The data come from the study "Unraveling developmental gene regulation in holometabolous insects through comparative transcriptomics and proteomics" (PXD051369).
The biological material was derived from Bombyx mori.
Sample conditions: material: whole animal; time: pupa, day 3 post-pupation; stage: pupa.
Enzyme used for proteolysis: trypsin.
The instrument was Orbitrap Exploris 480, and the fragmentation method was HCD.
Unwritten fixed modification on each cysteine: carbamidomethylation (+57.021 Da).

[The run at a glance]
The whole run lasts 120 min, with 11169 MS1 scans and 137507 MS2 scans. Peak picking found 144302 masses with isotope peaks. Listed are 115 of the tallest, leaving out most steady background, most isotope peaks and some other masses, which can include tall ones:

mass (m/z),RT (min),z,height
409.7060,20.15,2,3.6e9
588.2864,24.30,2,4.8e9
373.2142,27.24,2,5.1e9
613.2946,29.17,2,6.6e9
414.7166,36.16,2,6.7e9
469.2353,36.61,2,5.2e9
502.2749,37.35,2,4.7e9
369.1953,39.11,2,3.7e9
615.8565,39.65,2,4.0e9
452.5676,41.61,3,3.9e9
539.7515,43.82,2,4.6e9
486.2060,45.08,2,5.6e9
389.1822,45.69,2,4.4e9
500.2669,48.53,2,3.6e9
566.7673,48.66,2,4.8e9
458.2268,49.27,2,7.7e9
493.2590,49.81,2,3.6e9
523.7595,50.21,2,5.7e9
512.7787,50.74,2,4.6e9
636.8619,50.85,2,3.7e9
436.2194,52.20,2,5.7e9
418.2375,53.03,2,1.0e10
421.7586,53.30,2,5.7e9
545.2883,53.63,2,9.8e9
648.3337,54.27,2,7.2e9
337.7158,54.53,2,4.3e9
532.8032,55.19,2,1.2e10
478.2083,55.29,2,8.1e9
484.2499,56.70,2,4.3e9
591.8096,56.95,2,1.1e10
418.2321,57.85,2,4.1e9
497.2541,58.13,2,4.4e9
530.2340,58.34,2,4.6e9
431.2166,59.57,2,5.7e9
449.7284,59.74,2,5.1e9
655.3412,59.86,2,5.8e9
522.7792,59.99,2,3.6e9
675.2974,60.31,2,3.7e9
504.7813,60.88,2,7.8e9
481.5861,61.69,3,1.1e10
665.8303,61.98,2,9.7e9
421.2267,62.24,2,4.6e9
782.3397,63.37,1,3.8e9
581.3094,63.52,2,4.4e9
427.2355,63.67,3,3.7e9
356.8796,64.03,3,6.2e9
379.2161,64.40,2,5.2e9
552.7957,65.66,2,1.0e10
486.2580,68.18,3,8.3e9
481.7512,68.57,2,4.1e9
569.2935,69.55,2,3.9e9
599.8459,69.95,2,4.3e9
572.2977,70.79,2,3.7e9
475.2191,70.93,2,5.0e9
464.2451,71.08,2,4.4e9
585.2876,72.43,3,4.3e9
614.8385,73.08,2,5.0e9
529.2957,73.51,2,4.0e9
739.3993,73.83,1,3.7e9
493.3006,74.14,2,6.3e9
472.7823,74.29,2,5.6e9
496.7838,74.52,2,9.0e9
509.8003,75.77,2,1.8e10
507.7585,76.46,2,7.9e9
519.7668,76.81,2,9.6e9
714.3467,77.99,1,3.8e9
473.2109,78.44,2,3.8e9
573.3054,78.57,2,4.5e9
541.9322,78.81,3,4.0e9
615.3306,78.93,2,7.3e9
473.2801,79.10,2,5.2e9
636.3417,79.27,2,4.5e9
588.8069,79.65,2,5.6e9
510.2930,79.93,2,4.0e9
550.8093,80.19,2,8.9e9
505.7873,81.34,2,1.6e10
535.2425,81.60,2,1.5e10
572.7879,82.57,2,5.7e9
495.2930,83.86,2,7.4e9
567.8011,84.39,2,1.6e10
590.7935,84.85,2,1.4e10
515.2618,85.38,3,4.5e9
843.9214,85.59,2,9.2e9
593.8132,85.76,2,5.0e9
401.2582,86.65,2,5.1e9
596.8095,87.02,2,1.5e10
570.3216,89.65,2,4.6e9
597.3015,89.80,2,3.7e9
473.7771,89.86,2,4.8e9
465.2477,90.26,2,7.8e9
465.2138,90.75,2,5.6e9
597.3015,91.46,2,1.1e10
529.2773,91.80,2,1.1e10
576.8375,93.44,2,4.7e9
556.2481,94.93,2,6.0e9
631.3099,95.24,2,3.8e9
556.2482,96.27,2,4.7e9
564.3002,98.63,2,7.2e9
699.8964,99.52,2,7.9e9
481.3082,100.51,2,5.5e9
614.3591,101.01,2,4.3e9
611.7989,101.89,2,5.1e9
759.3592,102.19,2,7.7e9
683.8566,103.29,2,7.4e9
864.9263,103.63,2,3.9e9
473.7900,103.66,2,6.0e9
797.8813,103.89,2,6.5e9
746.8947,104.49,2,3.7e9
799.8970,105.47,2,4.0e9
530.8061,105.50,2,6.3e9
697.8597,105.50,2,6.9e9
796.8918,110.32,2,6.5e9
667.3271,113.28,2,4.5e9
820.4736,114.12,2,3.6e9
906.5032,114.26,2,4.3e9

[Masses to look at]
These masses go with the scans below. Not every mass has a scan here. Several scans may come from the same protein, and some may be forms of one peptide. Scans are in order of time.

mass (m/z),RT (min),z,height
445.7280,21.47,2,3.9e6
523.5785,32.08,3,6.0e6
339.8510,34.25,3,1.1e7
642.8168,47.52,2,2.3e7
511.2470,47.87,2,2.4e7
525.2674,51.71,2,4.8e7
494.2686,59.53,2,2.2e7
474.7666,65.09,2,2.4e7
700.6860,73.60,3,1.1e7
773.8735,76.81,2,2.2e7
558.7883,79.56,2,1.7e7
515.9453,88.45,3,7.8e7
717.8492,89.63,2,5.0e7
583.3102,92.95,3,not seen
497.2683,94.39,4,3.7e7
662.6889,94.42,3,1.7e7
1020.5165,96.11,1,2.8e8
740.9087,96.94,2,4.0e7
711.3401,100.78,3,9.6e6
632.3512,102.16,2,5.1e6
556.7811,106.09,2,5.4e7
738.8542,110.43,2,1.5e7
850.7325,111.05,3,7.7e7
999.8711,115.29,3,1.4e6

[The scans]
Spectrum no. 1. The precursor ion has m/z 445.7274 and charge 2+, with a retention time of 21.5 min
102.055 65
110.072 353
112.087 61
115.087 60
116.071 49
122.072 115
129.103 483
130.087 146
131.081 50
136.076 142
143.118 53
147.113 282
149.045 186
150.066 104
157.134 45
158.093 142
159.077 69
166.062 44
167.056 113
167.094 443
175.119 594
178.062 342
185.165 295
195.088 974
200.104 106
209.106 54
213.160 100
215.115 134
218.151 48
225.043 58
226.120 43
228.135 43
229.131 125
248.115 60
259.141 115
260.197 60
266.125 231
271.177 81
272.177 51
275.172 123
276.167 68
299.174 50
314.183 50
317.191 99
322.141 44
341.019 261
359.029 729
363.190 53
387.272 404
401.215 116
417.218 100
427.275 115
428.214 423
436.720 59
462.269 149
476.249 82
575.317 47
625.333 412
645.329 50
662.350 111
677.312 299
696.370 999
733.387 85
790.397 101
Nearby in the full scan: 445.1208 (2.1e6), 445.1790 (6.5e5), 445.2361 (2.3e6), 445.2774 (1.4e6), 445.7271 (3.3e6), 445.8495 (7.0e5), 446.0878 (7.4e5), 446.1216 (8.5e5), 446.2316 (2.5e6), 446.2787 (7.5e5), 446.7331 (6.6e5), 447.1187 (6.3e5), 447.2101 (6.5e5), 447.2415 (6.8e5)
Ion assignments:
H immonium	110.072
R-17 immonium	112.087
Y immonium	136.076
y_1-17	158.093
a_2	167.094
y_1	175.119
b_2	195.088
HA internal	209.106
b_3-18	248.115
y_2-17	259.141
b_3	266.125
y_2	276.167
AYS internal	322.141
y_7^2	417.218
precursor-18^2	436.720
y_4	462.269
y_5	625.333
y_6	696.370
Matches:
1) GHAYSVTR 0.95

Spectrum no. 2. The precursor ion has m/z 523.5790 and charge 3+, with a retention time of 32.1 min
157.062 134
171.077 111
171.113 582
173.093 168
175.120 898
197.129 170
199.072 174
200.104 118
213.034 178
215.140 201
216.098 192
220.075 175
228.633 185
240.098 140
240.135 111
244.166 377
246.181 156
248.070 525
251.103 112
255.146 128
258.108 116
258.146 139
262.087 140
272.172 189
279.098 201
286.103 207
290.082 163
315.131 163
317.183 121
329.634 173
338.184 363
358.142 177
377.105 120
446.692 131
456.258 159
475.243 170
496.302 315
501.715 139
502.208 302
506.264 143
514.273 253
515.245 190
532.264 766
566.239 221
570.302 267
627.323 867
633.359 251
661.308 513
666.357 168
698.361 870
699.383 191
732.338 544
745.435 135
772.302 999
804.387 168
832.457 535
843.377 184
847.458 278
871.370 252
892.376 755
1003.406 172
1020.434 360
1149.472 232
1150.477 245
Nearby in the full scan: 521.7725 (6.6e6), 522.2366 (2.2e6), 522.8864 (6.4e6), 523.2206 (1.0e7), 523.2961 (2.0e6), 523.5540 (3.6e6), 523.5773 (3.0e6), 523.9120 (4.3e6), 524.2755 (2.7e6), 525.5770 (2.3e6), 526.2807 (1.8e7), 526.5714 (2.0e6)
Ion assignments:
y_1	175.120
y_4^2	228.633
y_2-17	255.146
y_2	272.172
b_7^2	329.634
b_8^2	358.142
y_4	456.258
y_6	570.302
y_7	627.323
y_8	698.361
b_9	772.302
a_10	843.377
b_10	871.370
Matches:
1) HGAYDGGGGVAGGGPSPR 0.99
Probable second peptide in the scan: GLSCEQCAEGHYR/3 at m/z 522.89, with b_2 171.113, b_3 258.146, y_2 338.184, y_3 475.243, y_4 532.264, y_5 661.308, y_7 892.376, y_8 1020.434, y_9 1149.472

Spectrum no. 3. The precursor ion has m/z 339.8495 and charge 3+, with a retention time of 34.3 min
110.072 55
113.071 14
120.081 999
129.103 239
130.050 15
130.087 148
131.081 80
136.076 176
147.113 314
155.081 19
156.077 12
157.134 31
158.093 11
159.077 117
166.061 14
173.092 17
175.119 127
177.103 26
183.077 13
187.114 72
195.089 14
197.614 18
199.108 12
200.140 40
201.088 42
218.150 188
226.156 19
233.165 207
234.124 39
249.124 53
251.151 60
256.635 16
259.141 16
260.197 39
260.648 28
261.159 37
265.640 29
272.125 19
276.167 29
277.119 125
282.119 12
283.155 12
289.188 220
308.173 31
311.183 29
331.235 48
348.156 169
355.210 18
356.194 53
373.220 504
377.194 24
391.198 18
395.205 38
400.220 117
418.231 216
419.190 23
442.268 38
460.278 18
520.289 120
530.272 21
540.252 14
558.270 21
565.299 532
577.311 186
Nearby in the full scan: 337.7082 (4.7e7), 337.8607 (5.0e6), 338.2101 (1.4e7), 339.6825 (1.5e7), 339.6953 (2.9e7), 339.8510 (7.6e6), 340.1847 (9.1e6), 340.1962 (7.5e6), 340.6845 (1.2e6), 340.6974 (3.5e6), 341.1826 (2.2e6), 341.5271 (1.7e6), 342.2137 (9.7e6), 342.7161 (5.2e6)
Ion assignments:
H immonium	110.072
y_1-18	129.103
y_1-17	130.087
Y immonium	136.076
y_1	147.113
b_2	251.151
y_2	260.197
b_3	308.173
y_3	331.235
b_4-18	377.194
b_4	395.205
y_4-18	442.268
y_4	460.278
a_5	530.272
b_5	558.270
Matches:
1) LHGSYEALK 0.99

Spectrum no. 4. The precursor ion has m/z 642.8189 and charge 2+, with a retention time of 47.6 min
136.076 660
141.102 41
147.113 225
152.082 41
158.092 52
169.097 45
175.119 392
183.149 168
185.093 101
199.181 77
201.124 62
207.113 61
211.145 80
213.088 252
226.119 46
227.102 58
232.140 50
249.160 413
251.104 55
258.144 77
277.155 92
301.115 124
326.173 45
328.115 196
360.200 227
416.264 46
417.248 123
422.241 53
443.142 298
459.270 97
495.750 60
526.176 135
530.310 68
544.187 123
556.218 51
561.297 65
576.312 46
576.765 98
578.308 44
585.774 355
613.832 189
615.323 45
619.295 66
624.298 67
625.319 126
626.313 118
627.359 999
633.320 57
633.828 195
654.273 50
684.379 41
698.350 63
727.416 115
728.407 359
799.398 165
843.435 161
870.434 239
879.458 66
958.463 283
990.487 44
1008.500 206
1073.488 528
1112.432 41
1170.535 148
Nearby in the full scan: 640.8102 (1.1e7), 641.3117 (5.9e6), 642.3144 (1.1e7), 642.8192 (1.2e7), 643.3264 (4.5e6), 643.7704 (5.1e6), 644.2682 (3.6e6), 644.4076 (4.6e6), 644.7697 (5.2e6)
Ion assignments:
PA-28 internal	141.102
y_1-17	158.092
PA internal	169.097
y_1	175.119
a_2	183.149
PD-28 internal	185.093
b_2	211.145
PD internal	213.088
y_2	232.140
b_3	326.173
PDD internal	328.115
y_4	360.200
PDDD internal	443.142
y_5	459.270
y_6	530.310
PDDDT internal	544.187
y_12-18^2	576.765
y_12^2	585.774
y_7	627.359
y_8	728.407
y_9	843.435
y_10	958.463
y_11	1073.488
y_12	1170.535
Matches:
1) LPDDDTPAVGAGR as its M+1 isotope 0.99

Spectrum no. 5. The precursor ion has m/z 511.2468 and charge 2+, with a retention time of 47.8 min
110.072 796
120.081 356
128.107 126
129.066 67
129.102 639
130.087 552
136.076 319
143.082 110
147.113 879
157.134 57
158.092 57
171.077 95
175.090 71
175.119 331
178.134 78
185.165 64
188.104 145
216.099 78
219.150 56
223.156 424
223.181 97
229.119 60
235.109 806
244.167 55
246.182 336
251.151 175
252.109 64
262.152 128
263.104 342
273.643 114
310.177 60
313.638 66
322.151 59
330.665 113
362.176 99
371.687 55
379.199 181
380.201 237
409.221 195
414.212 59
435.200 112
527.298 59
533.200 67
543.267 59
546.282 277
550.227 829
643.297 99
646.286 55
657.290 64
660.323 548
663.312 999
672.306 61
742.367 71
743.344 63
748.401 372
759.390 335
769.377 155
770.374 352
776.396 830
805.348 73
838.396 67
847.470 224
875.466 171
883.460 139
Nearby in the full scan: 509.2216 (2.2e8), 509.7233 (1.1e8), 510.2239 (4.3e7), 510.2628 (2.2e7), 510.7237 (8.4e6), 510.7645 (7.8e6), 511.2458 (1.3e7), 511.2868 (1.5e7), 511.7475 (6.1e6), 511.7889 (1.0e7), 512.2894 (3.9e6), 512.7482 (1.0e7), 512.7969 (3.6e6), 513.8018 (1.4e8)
Ion assignments:
H immonium	110.072
F immonium	120.081
y_1-17	158.092
y_1	175.119
a_2	235.109
y_2	262.152
b_2	263.104
y_4^2	273.643
y_5-17^2	322.151
y_5^2	330.665
b_3	362.176
y_6-17^2	371.687
y_6^2	380.201
y_3	409.221
y_4	546.282
y_5-17	643.297
y_5	660.323
y_6-17	742.367
y_6	759.390
Matches:
1) DFVNHFSR 0.99

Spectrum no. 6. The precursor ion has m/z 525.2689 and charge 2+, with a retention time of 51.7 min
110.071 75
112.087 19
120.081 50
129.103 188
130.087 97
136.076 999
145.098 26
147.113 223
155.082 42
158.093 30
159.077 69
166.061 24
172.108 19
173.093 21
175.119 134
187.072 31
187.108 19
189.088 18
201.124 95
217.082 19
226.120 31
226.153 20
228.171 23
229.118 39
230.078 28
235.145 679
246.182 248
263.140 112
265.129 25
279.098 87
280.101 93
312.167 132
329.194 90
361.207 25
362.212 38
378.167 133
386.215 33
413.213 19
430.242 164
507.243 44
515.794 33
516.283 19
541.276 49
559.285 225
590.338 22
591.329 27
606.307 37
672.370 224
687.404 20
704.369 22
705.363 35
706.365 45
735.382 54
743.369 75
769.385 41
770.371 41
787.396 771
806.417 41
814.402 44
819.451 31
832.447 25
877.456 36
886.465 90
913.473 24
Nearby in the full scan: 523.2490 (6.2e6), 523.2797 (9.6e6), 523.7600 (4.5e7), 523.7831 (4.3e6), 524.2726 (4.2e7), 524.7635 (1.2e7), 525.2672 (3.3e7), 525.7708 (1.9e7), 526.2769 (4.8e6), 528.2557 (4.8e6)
Ion assignments:
R-17 immonium	112.087
Y immonium	136.076
PG internal	155.082
y_1-17	158.093
y_1	175.119
DI-28 internal	201.124
DI internal	229.118
a_2	235.145
b_2	263.140
y_3-17	312.167
y_3	329.194
b_3	378.167
y_4-17	413.213
y_4	430.242
y_5-18	541.276
y_5	559.285
y_6	672.370
y_7-18	769.385
y_7-17	770.371
y_7	787.396
y_8	886.465
Matches:
1) YVDIETPGR 0.99
Probable second peptide in the scan: DASCEVVAHVATCR/3 at m/z 525.57, with b_2 187.072, y_5 606.307, y_6 743.369, y_7 814.402, y_8 913.473

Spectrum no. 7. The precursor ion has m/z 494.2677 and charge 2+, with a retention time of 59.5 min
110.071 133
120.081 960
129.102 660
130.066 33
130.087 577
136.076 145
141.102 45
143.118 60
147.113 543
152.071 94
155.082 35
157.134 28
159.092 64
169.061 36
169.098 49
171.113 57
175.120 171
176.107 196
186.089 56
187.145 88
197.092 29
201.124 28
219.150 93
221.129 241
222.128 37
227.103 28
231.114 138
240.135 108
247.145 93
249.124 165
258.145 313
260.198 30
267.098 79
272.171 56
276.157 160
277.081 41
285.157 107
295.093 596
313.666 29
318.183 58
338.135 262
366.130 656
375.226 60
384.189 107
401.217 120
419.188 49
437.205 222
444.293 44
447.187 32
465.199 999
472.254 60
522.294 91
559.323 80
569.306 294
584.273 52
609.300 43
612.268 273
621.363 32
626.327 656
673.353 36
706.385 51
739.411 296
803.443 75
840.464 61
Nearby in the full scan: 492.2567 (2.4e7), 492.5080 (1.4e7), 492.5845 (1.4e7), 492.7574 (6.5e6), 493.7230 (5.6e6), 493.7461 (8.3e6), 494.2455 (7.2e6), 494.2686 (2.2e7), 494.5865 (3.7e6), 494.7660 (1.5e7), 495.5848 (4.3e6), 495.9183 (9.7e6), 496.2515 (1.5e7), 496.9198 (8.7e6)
Ion assignments:
F immonium	120.081
y_1	175.120
a_2	221.129
b_2-18	231.114
b_2	249.124
y_5^2	285.157
y_6^2	313.666
y_3-17	384.189
y_3	401.217
y_4	472.254
y_5	569.306
y_6-17	609.300
y_6	626.327
y_7	739.411
y_8	840.464
Matches:
1) FTIGPAPER 0.99

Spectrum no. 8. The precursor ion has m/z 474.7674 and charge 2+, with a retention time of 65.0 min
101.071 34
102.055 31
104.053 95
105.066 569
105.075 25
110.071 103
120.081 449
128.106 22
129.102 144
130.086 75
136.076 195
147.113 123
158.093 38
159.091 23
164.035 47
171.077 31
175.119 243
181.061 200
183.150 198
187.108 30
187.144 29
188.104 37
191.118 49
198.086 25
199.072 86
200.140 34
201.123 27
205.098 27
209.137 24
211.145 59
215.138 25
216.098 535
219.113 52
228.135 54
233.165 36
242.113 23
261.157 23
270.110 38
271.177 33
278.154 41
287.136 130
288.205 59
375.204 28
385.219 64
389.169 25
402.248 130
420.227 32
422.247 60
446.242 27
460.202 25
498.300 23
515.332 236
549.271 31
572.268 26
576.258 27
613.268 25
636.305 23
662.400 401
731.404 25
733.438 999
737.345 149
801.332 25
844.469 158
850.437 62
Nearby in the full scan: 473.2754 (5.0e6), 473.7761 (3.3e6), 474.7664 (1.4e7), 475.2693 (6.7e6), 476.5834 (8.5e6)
Ion assignments:
Q immonium	101.071
F immonium	120.081
y_1-17	158.093
y_1	175.119
a_2	188.104
AF-28 internal	191.118
b_2-18	198.086
b_2-17	199.072
IN-28 internal	200.140
b_2	216.098
AF internal	219.113
IN internal	228.135
b_3-17	270.110
y_2-17	271.177
b_3	287.136
y_2	288.205
FIN internal	375.204
y_3-17	385.219
y_3	402.248
AFIN internal	446.242
y_4-17	498.300
y_4	515.332
y_5	662.400
y_6	733.438
y_7-17	844.469
Matches:
1) SQAFINLR 0.99

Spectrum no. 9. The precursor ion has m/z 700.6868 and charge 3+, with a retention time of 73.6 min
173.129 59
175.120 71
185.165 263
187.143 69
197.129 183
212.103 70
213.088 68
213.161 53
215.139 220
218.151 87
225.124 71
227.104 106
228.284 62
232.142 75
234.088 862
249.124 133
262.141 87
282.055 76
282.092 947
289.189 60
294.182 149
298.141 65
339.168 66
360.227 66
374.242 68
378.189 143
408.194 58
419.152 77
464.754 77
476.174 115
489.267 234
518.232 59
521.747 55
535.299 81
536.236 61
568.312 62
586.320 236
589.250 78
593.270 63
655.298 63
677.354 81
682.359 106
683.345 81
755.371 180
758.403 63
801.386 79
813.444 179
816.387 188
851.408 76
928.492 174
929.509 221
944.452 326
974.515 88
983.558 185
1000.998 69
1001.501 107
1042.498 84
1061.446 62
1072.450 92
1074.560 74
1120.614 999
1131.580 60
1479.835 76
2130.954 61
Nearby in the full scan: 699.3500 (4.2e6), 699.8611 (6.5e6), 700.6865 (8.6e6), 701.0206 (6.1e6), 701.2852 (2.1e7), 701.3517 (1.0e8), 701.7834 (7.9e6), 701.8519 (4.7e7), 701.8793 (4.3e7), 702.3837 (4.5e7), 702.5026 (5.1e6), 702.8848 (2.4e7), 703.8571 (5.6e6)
Ion assignments:
a_2	185.165
b_2	213.161
y_2	294.182
y_6	801.386
y_15^2	851.408
y_17^2	944.452
y_18^2	1000.998
y_18^2 isotope	1001.501
b_10	1074.560
b_11	1131.580
Matches:
1) VLGETRPSSFGPATYQDFK 0.90

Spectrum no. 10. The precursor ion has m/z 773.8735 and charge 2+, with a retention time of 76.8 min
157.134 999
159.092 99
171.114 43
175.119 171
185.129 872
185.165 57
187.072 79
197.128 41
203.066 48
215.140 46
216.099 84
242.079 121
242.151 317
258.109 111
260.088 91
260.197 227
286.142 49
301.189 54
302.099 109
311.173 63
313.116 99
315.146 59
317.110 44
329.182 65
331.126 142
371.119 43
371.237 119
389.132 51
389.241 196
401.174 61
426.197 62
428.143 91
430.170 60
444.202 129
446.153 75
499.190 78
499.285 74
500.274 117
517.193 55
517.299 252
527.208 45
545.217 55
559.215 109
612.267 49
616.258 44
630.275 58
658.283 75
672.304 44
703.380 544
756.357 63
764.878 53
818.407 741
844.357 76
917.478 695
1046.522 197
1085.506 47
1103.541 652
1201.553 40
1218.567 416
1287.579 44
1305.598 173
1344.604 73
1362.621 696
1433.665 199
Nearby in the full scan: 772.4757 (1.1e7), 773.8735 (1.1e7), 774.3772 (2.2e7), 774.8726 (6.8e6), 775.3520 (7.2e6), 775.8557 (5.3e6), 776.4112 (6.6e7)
Ion assignments:
a_2	157.134
W immonium	159.092
b_2	185.129
GE internal	187.072
SD internal	203.066
AGS internal	216.099
GSD-18 internal	242.079
b_3	242.151
QE internal	258.109
GSD internal	260.088
y_2	260.197
GEV internal	286.142
a_4	301.189
DGE internal	302.099
b_4-18	311.173
WQ internal	315.146
GSDG internal	317.110
b_4	329.182
AGSD internal	331.126
SDGE internal	389.132
y_3	389.241
b_5-18	426.197
DWQ internal	430.170
y_4-18	499.285
y_4-17	500.274
y_4	517.299
DWQE internal	559.215
b_7-18	612.267
b_7	630.275
y_5	703.380
y_6	818.407
y_7	917.478
y_8	1046.522
y_9	1103.541
y_10	1218.567
y_11-18	1287.579
y_11	1305.598
y_12-18	1344.604
y_12	1362.621
y_13	1433.665
Matches:
1) LAGSDGEVDWQELK 0.99

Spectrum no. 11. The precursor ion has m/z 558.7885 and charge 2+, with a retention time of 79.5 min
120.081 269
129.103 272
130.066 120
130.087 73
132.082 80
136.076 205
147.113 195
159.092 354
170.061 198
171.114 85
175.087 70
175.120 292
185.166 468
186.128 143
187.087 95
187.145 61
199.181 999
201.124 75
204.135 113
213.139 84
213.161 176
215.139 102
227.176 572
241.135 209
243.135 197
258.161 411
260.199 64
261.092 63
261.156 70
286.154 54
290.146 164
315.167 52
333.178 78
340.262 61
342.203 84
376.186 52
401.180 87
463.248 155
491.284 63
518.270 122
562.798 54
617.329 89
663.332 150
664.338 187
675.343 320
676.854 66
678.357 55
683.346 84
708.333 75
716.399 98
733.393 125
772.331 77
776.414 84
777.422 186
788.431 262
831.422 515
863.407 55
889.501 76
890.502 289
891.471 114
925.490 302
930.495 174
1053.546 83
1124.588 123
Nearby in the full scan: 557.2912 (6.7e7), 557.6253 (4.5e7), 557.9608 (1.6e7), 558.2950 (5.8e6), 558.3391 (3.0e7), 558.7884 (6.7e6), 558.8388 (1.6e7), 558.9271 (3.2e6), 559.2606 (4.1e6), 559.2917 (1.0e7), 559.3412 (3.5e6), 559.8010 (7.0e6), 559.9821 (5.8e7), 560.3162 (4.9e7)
Ion assignments:
W immonium	159.092
y_1	175.120
a_2	258.161
b_2	286.154
y_2	290.146
b_3	401.180
y_5	617.329
y_6	716.399
y_7	831.422
y_8	930.495
Matches:
1) WVDVVIDDR 0.99

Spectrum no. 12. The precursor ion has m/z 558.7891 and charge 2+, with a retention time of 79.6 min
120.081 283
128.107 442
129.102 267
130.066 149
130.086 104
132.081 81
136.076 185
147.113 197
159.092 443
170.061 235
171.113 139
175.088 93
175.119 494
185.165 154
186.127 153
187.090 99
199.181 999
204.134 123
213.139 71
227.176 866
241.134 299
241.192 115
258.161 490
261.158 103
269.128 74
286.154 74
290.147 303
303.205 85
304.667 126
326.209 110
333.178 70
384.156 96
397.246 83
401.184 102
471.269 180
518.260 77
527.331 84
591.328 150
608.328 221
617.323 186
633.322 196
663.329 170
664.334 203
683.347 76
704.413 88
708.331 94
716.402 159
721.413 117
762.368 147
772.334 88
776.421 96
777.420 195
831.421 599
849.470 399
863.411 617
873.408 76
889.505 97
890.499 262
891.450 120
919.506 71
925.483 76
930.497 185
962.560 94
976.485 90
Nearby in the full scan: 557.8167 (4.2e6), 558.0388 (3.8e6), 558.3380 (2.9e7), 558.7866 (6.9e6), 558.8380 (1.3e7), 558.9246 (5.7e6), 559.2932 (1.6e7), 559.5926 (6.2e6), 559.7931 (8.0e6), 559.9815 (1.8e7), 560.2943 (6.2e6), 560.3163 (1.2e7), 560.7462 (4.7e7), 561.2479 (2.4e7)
The same precursor as scan 11 and at about the same time. Shared peaks include scan 11's b_2, b_3, y_1, y_2, y_5, y_6, y_7 and y_8.
Ion assignments:
W immonium	159.092
y_1	175.119
a_2	258.161
b_2	286.154
y_2	290.147
b_3	401.184
y_4	518.260
y_5	617.323
y_6	716.402
y_7	831.421
y_8	930.497
Matches:
1) WVDVVIDDR 0.99

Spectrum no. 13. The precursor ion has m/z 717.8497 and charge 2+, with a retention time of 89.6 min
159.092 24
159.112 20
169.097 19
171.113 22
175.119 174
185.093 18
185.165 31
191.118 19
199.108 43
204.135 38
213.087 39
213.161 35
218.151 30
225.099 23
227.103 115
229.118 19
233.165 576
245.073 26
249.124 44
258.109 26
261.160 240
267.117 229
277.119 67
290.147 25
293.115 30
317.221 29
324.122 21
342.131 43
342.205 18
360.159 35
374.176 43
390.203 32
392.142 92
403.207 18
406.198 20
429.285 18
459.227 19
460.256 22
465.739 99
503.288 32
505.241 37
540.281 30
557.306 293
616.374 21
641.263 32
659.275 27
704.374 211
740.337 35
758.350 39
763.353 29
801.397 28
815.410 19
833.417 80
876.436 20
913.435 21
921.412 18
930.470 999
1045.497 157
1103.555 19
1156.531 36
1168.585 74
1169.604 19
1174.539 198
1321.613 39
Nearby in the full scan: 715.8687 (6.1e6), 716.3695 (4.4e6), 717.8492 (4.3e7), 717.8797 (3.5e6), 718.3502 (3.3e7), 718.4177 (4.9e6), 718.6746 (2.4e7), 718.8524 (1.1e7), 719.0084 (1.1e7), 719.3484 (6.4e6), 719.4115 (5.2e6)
Ion assignments:
PA internal	169.097
AV internal	171.113
y_1	175.119
DP-28 internal	185.093
PE-28 internal	199.108
DP internal	213.087
PE internal	227.103
a_2	233.165
FE-28 internal	249.124
b_2	261.160
FE internal	277.119
y_2	290.147
EDP-18 internal	324.122
EDP internal	342.131
b_3	390.203
y_4	460.256
y_8^2	465.739
y_5-17	540.281
y_5	557.306
y_6	704.374
y_7-18	815.410
y_7	833.417
y_8-17	913.435
y_8	930.470
y_9	1045.497
y_10-18	1156.531
y_10	1174.539
y_11	1321.613
Matches:
1) LFEDPEFPAVDR 0.99
Probable second peptide in the scan: HFDTASVYETEQEIGEAVK/3 at m/z 718.34, with y_3 317.221, y_5 503.288, b_6 659.275, b_7 758.350, b_8 921.412, y_10 1103.555

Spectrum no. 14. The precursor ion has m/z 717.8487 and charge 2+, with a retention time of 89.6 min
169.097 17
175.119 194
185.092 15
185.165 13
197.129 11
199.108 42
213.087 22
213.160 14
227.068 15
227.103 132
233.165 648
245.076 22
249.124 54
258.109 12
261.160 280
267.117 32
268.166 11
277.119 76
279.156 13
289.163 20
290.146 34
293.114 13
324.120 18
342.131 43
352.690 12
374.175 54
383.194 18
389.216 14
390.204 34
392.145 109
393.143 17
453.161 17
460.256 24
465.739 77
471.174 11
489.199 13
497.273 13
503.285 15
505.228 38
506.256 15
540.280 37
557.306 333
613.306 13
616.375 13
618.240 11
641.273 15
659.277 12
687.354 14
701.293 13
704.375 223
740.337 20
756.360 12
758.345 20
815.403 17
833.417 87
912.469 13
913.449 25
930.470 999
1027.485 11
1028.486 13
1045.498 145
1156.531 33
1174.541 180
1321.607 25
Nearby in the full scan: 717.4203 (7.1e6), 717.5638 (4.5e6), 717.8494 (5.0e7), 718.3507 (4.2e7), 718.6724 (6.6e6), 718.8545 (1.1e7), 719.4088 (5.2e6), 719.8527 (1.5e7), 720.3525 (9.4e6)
Same precursor as scan 13 and at about the same time. Shared peaks include scan 13's y_5, y_6, y_7, y_8, y_8^2, y_9, y_10 and y_11.
Ion assignments:
PA internal	169.097
y_1	175.119
DP-28 internal	185.092
PE-28 internal	199.108
DP internal	213.087
ED-18 internal	227.068
PE internal	227.103
a_2	233.165
ED internal	245.076
FE-28 internal	249.124
b_2	261.160
PAV internal	268.166
FE internal	277.119
y_2	290.146
EDP-18 internal	324.120
EDP internal	342.131
y_6^2	352.690
PEF internal	374.175
PAVD internal	383.194
y_3	389.216
b_3	390.204
FED internal	392.145
y_4	460.256
y_8^2	465.739
EDPE internal	471.174
FEDP internal	489.199
b_4	505.228
y_5-17	540.280
y_5	557.306
y_6-17	687.354
y_6	704.375
y_7-18	815.403
y_7	833.417
y_8-17	913.449
y_8	930.470
y_9-18	1027.485
y_9-18 isotope	1028.486
y_9	1045.498
y_10-18	1156.531
y_10	1174.541
y_11	1321.607
Matches:
1) LFEDPEFPAVDR 0.99

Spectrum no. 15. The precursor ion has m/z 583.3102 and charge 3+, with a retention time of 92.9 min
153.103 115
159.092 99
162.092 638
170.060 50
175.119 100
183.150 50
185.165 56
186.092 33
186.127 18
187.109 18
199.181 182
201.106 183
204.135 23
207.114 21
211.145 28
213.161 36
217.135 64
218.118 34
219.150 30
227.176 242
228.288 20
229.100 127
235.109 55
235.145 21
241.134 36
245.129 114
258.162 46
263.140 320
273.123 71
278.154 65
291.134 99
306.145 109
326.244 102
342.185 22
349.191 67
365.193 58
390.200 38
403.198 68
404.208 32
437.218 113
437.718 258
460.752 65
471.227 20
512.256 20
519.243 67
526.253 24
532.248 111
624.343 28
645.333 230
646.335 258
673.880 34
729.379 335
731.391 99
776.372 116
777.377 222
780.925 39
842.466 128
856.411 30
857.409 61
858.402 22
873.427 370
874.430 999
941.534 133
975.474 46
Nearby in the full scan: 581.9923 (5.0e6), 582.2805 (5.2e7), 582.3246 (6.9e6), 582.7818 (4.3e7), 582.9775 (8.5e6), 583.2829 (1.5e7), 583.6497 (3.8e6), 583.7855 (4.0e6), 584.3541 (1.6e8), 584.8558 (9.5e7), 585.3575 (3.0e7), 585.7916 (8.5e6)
Ion assignments:
W immonium	159.092
y_1	175.119
a_2	258.162
y_7^2	460.752
y_10^2	624.343
b_11-17^2	646.335
y_11^2	673.880
y_12^2	731.391
y_13^2	780.925
Matches:
1) WVDVVIDDRLPTYR as its M+1 isotope 0.80

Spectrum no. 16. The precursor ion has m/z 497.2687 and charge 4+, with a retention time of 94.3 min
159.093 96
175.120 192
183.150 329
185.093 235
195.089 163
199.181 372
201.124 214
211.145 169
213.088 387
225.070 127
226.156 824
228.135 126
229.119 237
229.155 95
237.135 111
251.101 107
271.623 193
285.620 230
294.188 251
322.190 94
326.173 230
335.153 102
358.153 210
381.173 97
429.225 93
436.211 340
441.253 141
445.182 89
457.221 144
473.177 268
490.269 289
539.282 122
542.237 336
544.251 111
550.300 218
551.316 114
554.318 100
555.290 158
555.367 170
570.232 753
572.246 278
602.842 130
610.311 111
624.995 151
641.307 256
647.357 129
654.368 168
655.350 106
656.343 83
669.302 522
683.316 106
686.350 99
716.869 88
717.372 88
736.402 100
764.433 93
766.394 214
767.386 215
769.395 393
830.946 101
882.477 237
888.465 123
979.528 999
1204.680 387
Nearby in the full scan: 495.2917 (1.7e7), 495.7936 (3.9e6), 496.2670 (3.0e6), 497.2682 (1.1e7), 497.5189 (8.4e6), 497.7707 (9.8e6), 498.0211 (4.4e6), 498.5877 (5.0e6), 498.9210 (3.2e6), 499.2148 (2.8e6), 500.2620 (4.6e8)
Ion assignments:
a_2	183.150
b_2	211.145
y_2	294.188
b_3	326.173
YGH internal	358.153
y_3	441.253
YGHV internal	457.221
DYGH internal	473.177
y_8^2	490.269
PLDVN internal	539.282
y_9^2	554.318
y_4	555.290
PDYGH internal	570.232
y_10^2	602.842
y_16^3	624.995
y_5	654.368
PDYGHV internal	669.302
b_6	683.316
PLDVNF internal	686.350
y_6	769.395
y_14^2	830.946
y_7	882.477
y_15^2	888.465
y_8	979.528
y_10	1204.680
Matches:
1) LPDYGHVPKPLDVNFFK 0.99

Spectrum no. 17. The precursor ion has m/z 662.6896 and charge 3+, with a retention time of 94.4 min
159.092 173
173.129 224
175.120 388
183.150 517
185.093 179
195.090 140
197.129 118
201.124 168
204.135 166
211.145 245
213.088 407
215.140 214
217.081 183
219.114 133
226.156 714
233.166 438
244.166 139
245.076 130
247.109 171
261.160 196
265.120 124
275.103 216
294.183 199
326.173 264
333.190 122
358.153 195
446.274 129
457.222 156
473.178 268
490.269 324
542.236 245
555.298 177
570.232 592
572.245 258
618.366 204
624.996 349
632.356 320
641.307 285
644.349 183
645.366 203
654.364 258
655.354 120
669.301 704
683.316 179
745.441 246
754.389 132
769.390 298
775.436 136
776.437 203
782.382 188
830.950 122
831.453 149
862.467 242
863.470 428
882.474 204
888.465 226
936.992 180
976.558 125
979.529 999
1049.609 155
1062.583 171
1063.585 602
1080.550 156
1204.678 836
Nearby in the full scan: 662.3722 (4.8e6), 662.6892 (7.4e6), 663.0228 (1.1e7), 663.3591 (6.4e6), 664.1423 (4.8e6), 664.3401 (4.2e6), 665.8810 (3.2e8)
The same neutral mass as scan 16, in a different charge state and at about the same time. Recurring here: scan 16's y_6, y_7, y_8, y_8^2, y_10, y_14^2, y_15^2 and y_16^3.
Ion assignments:
a_2	183.150
b_2	211.145
y_2	294.183
b_3	326.173
YGH internal	358.153
YGHV internal	457.222
DYGH internal	473.178
y_8^2	490.269
y_4	555.298
PDYGH internal	570.232
y_16^3	624.996
y_5	654.364
PDYGHV internal	669.301
b_6	683.316
a_7	754.389
y_6	769.390
b_7	782.382
y_14^2	830.950
y_14^2 isotope	831.453
y_7	882.474
y_15^2	888.465
y_16^2	936.992
y_8	979.529
y_10	1204.678
Matches:
1) LPDYGHVPKPLDVNFFK 0.99

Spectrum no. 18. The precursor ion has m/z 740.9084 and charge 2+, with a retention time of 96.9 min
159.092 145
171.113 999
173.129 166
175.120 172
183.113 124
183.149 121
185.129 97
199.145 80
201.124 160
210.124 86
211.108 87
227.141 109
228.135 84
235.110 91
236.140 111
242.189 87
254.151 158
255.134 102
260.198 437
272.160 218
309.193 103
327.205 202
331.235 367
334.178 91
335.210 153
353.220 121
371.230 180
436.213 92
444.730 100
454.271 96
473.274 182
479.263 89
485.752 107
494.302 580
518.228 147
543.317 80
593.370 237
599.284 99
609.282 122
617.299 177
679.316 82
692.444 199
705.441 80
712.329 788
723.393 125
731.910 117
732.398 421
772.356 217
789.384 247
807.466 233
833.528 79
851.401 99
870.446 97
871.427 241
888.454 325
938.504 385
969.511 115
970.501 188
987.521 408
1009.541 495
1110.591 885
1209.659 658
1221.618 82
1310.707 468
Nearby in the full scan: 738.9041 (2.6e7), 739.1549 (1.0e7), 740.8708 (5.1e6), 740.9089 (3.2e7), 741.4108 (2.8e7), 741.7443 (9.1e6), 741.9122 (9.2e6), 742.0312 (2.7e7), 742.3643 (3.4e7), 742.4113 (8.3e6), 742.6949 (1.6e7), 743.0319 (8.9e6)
Ion assignments: nothing assigned
Matches: none found

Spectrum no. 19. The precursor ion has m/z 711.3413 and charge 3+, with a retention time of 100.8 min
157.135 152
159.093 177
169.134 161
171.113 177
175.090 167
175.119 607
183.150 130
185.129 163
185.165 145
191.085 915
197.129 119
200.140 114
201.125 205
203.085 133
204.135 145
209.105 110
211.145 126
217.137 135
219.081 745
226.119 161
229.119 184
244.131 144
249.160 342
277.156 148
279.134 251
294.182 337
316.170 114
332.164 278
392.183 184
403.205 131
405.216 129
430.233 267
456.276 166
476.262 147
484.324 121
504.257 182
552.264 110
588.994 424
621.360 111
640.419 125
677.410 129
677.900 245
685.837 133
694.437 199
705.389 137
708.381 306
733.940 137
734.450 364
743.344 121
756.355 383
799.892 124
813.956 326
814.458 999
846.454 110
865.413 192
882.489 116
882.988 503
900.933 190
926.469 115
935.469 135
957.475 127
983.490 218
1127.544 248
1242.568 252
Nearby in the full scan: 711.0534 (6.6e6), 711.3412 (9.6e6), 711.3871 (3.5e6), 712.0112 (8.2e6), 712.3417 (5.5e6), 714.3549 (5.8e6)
Ion assignments:
a_2	191.085
b_2	219.081
y_2-17	277.156
y_2	294.182
MIA internal	316.170
b_3	332.164
b_4	403.205
y_3-18	405.216
y_4	552.264
y_13^2	685.837
y_14^2	743.344
y_6	756.355
y_15^2	799.892
y_16^2	865.413
y_17^2	900.933
y_8	926.469
y_18^2	957.475
y_9	983.490
y_11	1127.544
y_12	1242.568
Matches:
1) SMIAMLDKDGSGGLGFEEFK 0.99

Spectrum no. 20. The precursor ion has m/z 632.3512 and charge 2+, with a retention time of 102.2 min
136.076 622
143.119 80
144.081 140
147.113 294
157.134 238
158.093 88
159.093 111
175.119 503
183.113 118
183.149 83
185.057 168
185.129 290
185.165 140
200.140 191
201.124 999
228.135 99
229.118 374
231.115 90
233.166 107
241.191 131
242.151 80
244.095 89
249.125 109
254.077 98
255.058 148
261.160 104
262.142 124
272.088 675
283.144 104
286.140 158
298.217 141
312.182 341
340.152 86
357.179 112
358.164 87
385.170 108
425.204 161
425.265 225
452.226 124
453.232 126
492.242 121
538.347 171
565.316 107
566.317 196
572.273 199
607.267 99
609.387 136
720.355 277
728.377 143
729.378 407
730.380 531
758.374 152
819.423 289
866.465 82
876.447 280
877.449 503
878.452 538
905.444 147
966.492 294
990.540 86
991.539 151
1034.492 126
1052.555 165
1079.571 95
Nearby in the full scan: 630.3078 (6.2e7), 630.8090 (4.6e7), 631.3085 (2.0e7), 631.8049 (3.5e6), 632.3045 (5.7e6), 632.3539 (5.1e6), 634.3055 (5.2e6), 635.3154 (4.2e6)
Ion assignments:
a_2	157.134
y_1-17	158.093
y_1	175.119
b_2	185.129
b_3	298.217
y_4	492.242
y_5	607.267
y_6	720.355
y_7	819.423
y_8	966.492
y_9	1079.571
Matches:
1) ALLFVLDSETR 0.99

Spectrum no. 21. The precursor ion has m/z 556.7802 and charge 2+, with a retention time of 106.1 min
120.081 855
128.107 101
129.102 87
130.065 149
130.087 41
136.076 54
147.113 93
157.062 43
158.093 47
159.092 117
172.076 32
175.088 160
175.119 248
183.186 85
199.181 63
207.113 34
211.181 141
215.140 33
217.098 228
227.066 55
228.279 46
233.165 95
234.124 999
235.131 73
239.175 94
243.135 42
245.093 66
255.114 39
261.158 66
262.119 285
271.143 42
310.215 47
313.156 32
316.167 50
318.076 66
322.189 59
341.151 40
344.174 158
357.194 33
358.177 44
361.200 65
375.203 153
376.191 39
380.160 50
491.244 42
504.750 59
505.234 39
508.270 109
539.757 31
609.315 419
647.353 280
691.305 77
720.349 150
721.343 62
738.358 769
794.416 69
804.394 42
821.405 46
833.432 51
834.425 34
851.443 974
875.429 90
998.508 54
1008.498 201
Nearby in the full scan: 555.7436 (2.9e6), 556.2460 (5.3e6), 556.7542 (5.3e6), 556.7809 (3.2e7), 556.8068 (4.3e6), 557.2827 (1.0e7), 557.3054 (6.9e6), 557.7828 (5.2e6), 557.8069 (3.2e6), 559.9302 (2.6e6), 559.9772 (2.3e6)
Ion assignments:
F immonium	120.081
y_1-17	158.093
W immonium	159.092
y_1	175.119
LE-28 internal	215.140
FL-28 internal	233.165
a_2	234.124
LE internal	243.135
b_2-17	245.093
FL internal	261.158
b_2	262.119
y_2-17	344.174
b_3-18	357.194
b_3-17	358.177
y_2	361.200
b_3	375.203
y_3-17	491.244
y_3	508.270
y_4	609.315
y_5-18	720.349
y_5	738.358
y_6-18	833.432
y_6	851.443
y_7	998.508
Matches:
1) NFLETFWR 0.99

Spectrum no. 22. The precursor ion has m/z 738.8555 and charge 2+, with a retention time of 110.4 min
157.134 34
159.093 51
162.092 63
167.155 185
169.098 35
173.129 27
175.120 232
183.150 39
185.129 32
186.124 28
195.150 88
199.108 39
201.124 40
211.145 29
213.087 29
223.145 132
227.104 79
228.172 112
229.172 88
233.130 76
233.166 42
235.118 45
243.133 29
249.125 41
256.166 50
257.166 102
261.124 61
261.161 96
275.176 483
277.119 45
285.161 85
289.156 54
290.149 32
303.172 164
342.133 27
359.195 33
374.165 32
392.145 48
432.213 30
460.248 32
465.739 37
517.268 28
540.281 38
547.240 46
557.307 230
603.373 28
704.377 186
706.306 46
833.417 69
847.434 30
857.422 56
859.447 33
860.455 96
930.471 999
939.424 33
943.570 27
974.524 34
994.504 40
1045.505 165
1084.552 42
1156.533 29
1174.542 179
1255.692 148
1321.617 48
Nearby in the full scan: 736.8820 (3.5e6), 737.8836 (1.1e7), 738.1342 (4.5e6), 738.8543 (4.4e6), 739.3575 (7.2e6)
Compared with scan 13, this peptide measures about 42.01 Da heavier. Recurring here: scan 13's y_5, y_6, y_7, y_8, y_8^2, y_9, y_10 and y_11. Shifted by that mass: that scan's b_2 to 303.172, b_3 to 432.213.
Ion assignments:
PA internal	169.098
y_1	175.120
PE-28 internal	199.108
DP internal	213.087
PE internal	227.104
FE-28 internal	249.125
a_2	275.176
FE internal	277.119
b_2-18	285.161
y_2	290.149
b_2	303.172
EDP internal	342.133
FED internal	392.145
b_3	432.213
y_4	460.248
y_8^2	465.739
y_5-17	540.281
b_4	547.240
y_5	557.307
y_6	704.377
y_7	833.417
y_8	930.471
y_9	1045.505
y_10-18	1156.533
y_10	1174.542
y_11	1321.617
Matches:
1) (+42.01)-LFEDPEFPAVDR 0.80

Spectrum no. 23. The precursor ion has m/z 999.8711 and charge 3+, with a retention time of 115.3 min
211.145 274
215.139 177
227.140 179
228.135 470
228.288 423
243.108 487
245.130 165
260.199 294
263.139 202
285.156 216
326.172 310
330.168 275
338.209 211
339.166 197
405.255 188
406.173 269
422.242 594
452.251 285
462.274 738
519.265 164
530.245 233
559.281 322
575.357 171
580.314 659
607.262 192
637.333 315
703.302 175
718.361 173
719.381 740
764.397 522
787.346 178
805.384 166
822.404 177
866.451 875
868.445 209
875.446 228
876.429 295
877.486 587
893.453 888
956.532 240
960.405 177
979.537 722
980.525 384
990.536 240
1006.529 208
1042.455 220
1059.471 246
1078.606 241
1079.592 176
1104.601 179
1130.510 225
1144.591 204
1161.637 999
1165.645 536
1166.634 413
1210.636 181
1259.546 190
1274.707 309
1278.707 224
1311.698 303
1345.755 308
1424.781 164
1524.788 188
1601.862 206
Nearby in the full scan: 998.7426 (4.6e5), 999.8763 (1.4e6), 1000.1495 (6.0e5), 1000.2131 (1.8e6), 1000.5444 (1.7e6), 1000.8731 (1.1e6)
Ion assignments:
QGG internal	243.108
LGN internal	285.156
b_3	338.209
NYGA internal	406.173
y_3	422.242
b_4	452.251
b_5	580.314
b_6	637.333
y_6	764.397
b_8-17	805.384
b_8	822.404
b_9-18	875.446
b_9-17	876.429
y_7	877.486
b_9	893.453
b_10	1006.529
y_20-18^2	1079.592
y_9	1104.601
y_10-17	1144.591
y_10	1161.637
y_11	1274.707
y_12	1345.755
b_15	1524.788
y_15	1601.862
Matches:
1) (-17.03)-QLLNQGGQALLNYGAQALGNIINEVFQK 0.99

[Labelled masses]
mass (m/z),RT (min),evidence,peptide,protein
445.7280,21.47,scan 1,GHAYSVTR,Calpain-A-like (A0A8R2M6T1)
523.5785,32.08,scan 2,HGAYDGGGGVAGGGPSPR,Calpain-A-like (A0A8R2M6T1)
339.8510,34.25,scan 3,LHGSYEALK,Calpain-A-like (A0A8R2M6T1)
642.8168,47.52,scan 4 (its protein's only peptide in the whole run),LPDDDTPAVGAGR as its M+1 isotope,Major facilitator superfamily (MFS) profile domain-containing protein (A0A8R1WGU8) (rests on one peptide)
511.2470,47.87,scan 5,DFVNHFSR,Calpain-A-like (A0A8R2M6T1)
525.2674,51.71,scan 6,YVDIETPGR,Calpain-A-like (A0A8R2M6T1)
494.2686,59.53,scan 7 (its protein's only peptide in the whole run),FTIGPAPER,Major facilitator superfamily (MFS) profile domain-containing protein (A0A8R1WGU8) (rests on one peptide)
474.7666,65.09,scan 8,SQAFINLR,Calpain-A-like (A0A8R2M6T1)
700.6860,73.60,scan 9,VLGETRPSSFGPATYQDFK,Calpain-A-like (A0A8R2M6T1)
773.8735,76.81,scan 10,LAGSDGEVDWQELK,Calpain-A-like (A0A8R2M6T1)
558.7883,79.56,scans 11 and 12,WVDVVIDDR,Calpain-A-like (A0A8R2M6T1)
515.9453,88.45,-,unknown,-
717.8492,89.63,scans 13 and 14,LFEDPEFPAVDR,Calpain-A-like (A0A8R2M6T1)
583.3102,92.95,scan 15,WVDVVIDDRLPTYR as its M+1 isotope (uncertain),"Calpain-A-like (A0A8R2M6T1), if the peptide is right"
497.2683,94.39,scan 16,LPDYGHVPKPLDVNFFK,Calpain-A-like (A0A8R2M6T1)
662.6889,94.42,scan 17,LPDYGHVPKPLDVNFFK,Calpain-A-like (A0A8R2M6T1)
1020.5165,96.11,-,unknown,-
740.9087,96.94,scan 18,unknown,-
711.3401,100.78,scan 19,SMIAMLDKDGSGGLGFEEFK,Calpain-A-like (A0A8R2M6T1)
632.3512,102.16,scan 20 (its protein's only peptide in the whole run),ALLFVLDSETR,Uncharacterized protein (A0A8R2DN15) (rests on one peptide)
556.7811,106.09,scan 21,NFLETFWR,Calpain-A-like (A0A8R2M6T1)
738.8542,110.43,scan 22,(+42.01)-LFEDPEFPAVDR (uncertain),"Calpain-A-like (A0A8R2M6T1), if the peptide is right"
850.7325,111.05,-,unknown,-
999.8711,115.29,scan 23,(-17.03)-QLLNQGGQALLNYGAQALGNIINEVFQK,Calpain-A-like (A0A8R2M6T1)

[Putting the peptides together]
- Scans 1, 2, 3, 5, 6, 8, 9, 10, 11, 12, 13, 14, 16, 17, 19, 21 and 23: 14 peptides of Calpain-A-like (A0A8R2M6T1). These scans cover residues 20-47, 64-82, 94-105, 193-201, 232-240, 304-311, 314-322, 379-386, 430-437, 488-504, 512-519, 595-608, 623-640 and 711-730 of its 832 residues. Scans 15 and 22 may belong here too.
- Scans 4 and 7: 2 peptides of Major facilitator superfamily (MFS) profile domain-containing protein (A0A8R1WGU8). These scans cover residues 53-74 of its 1035 residues.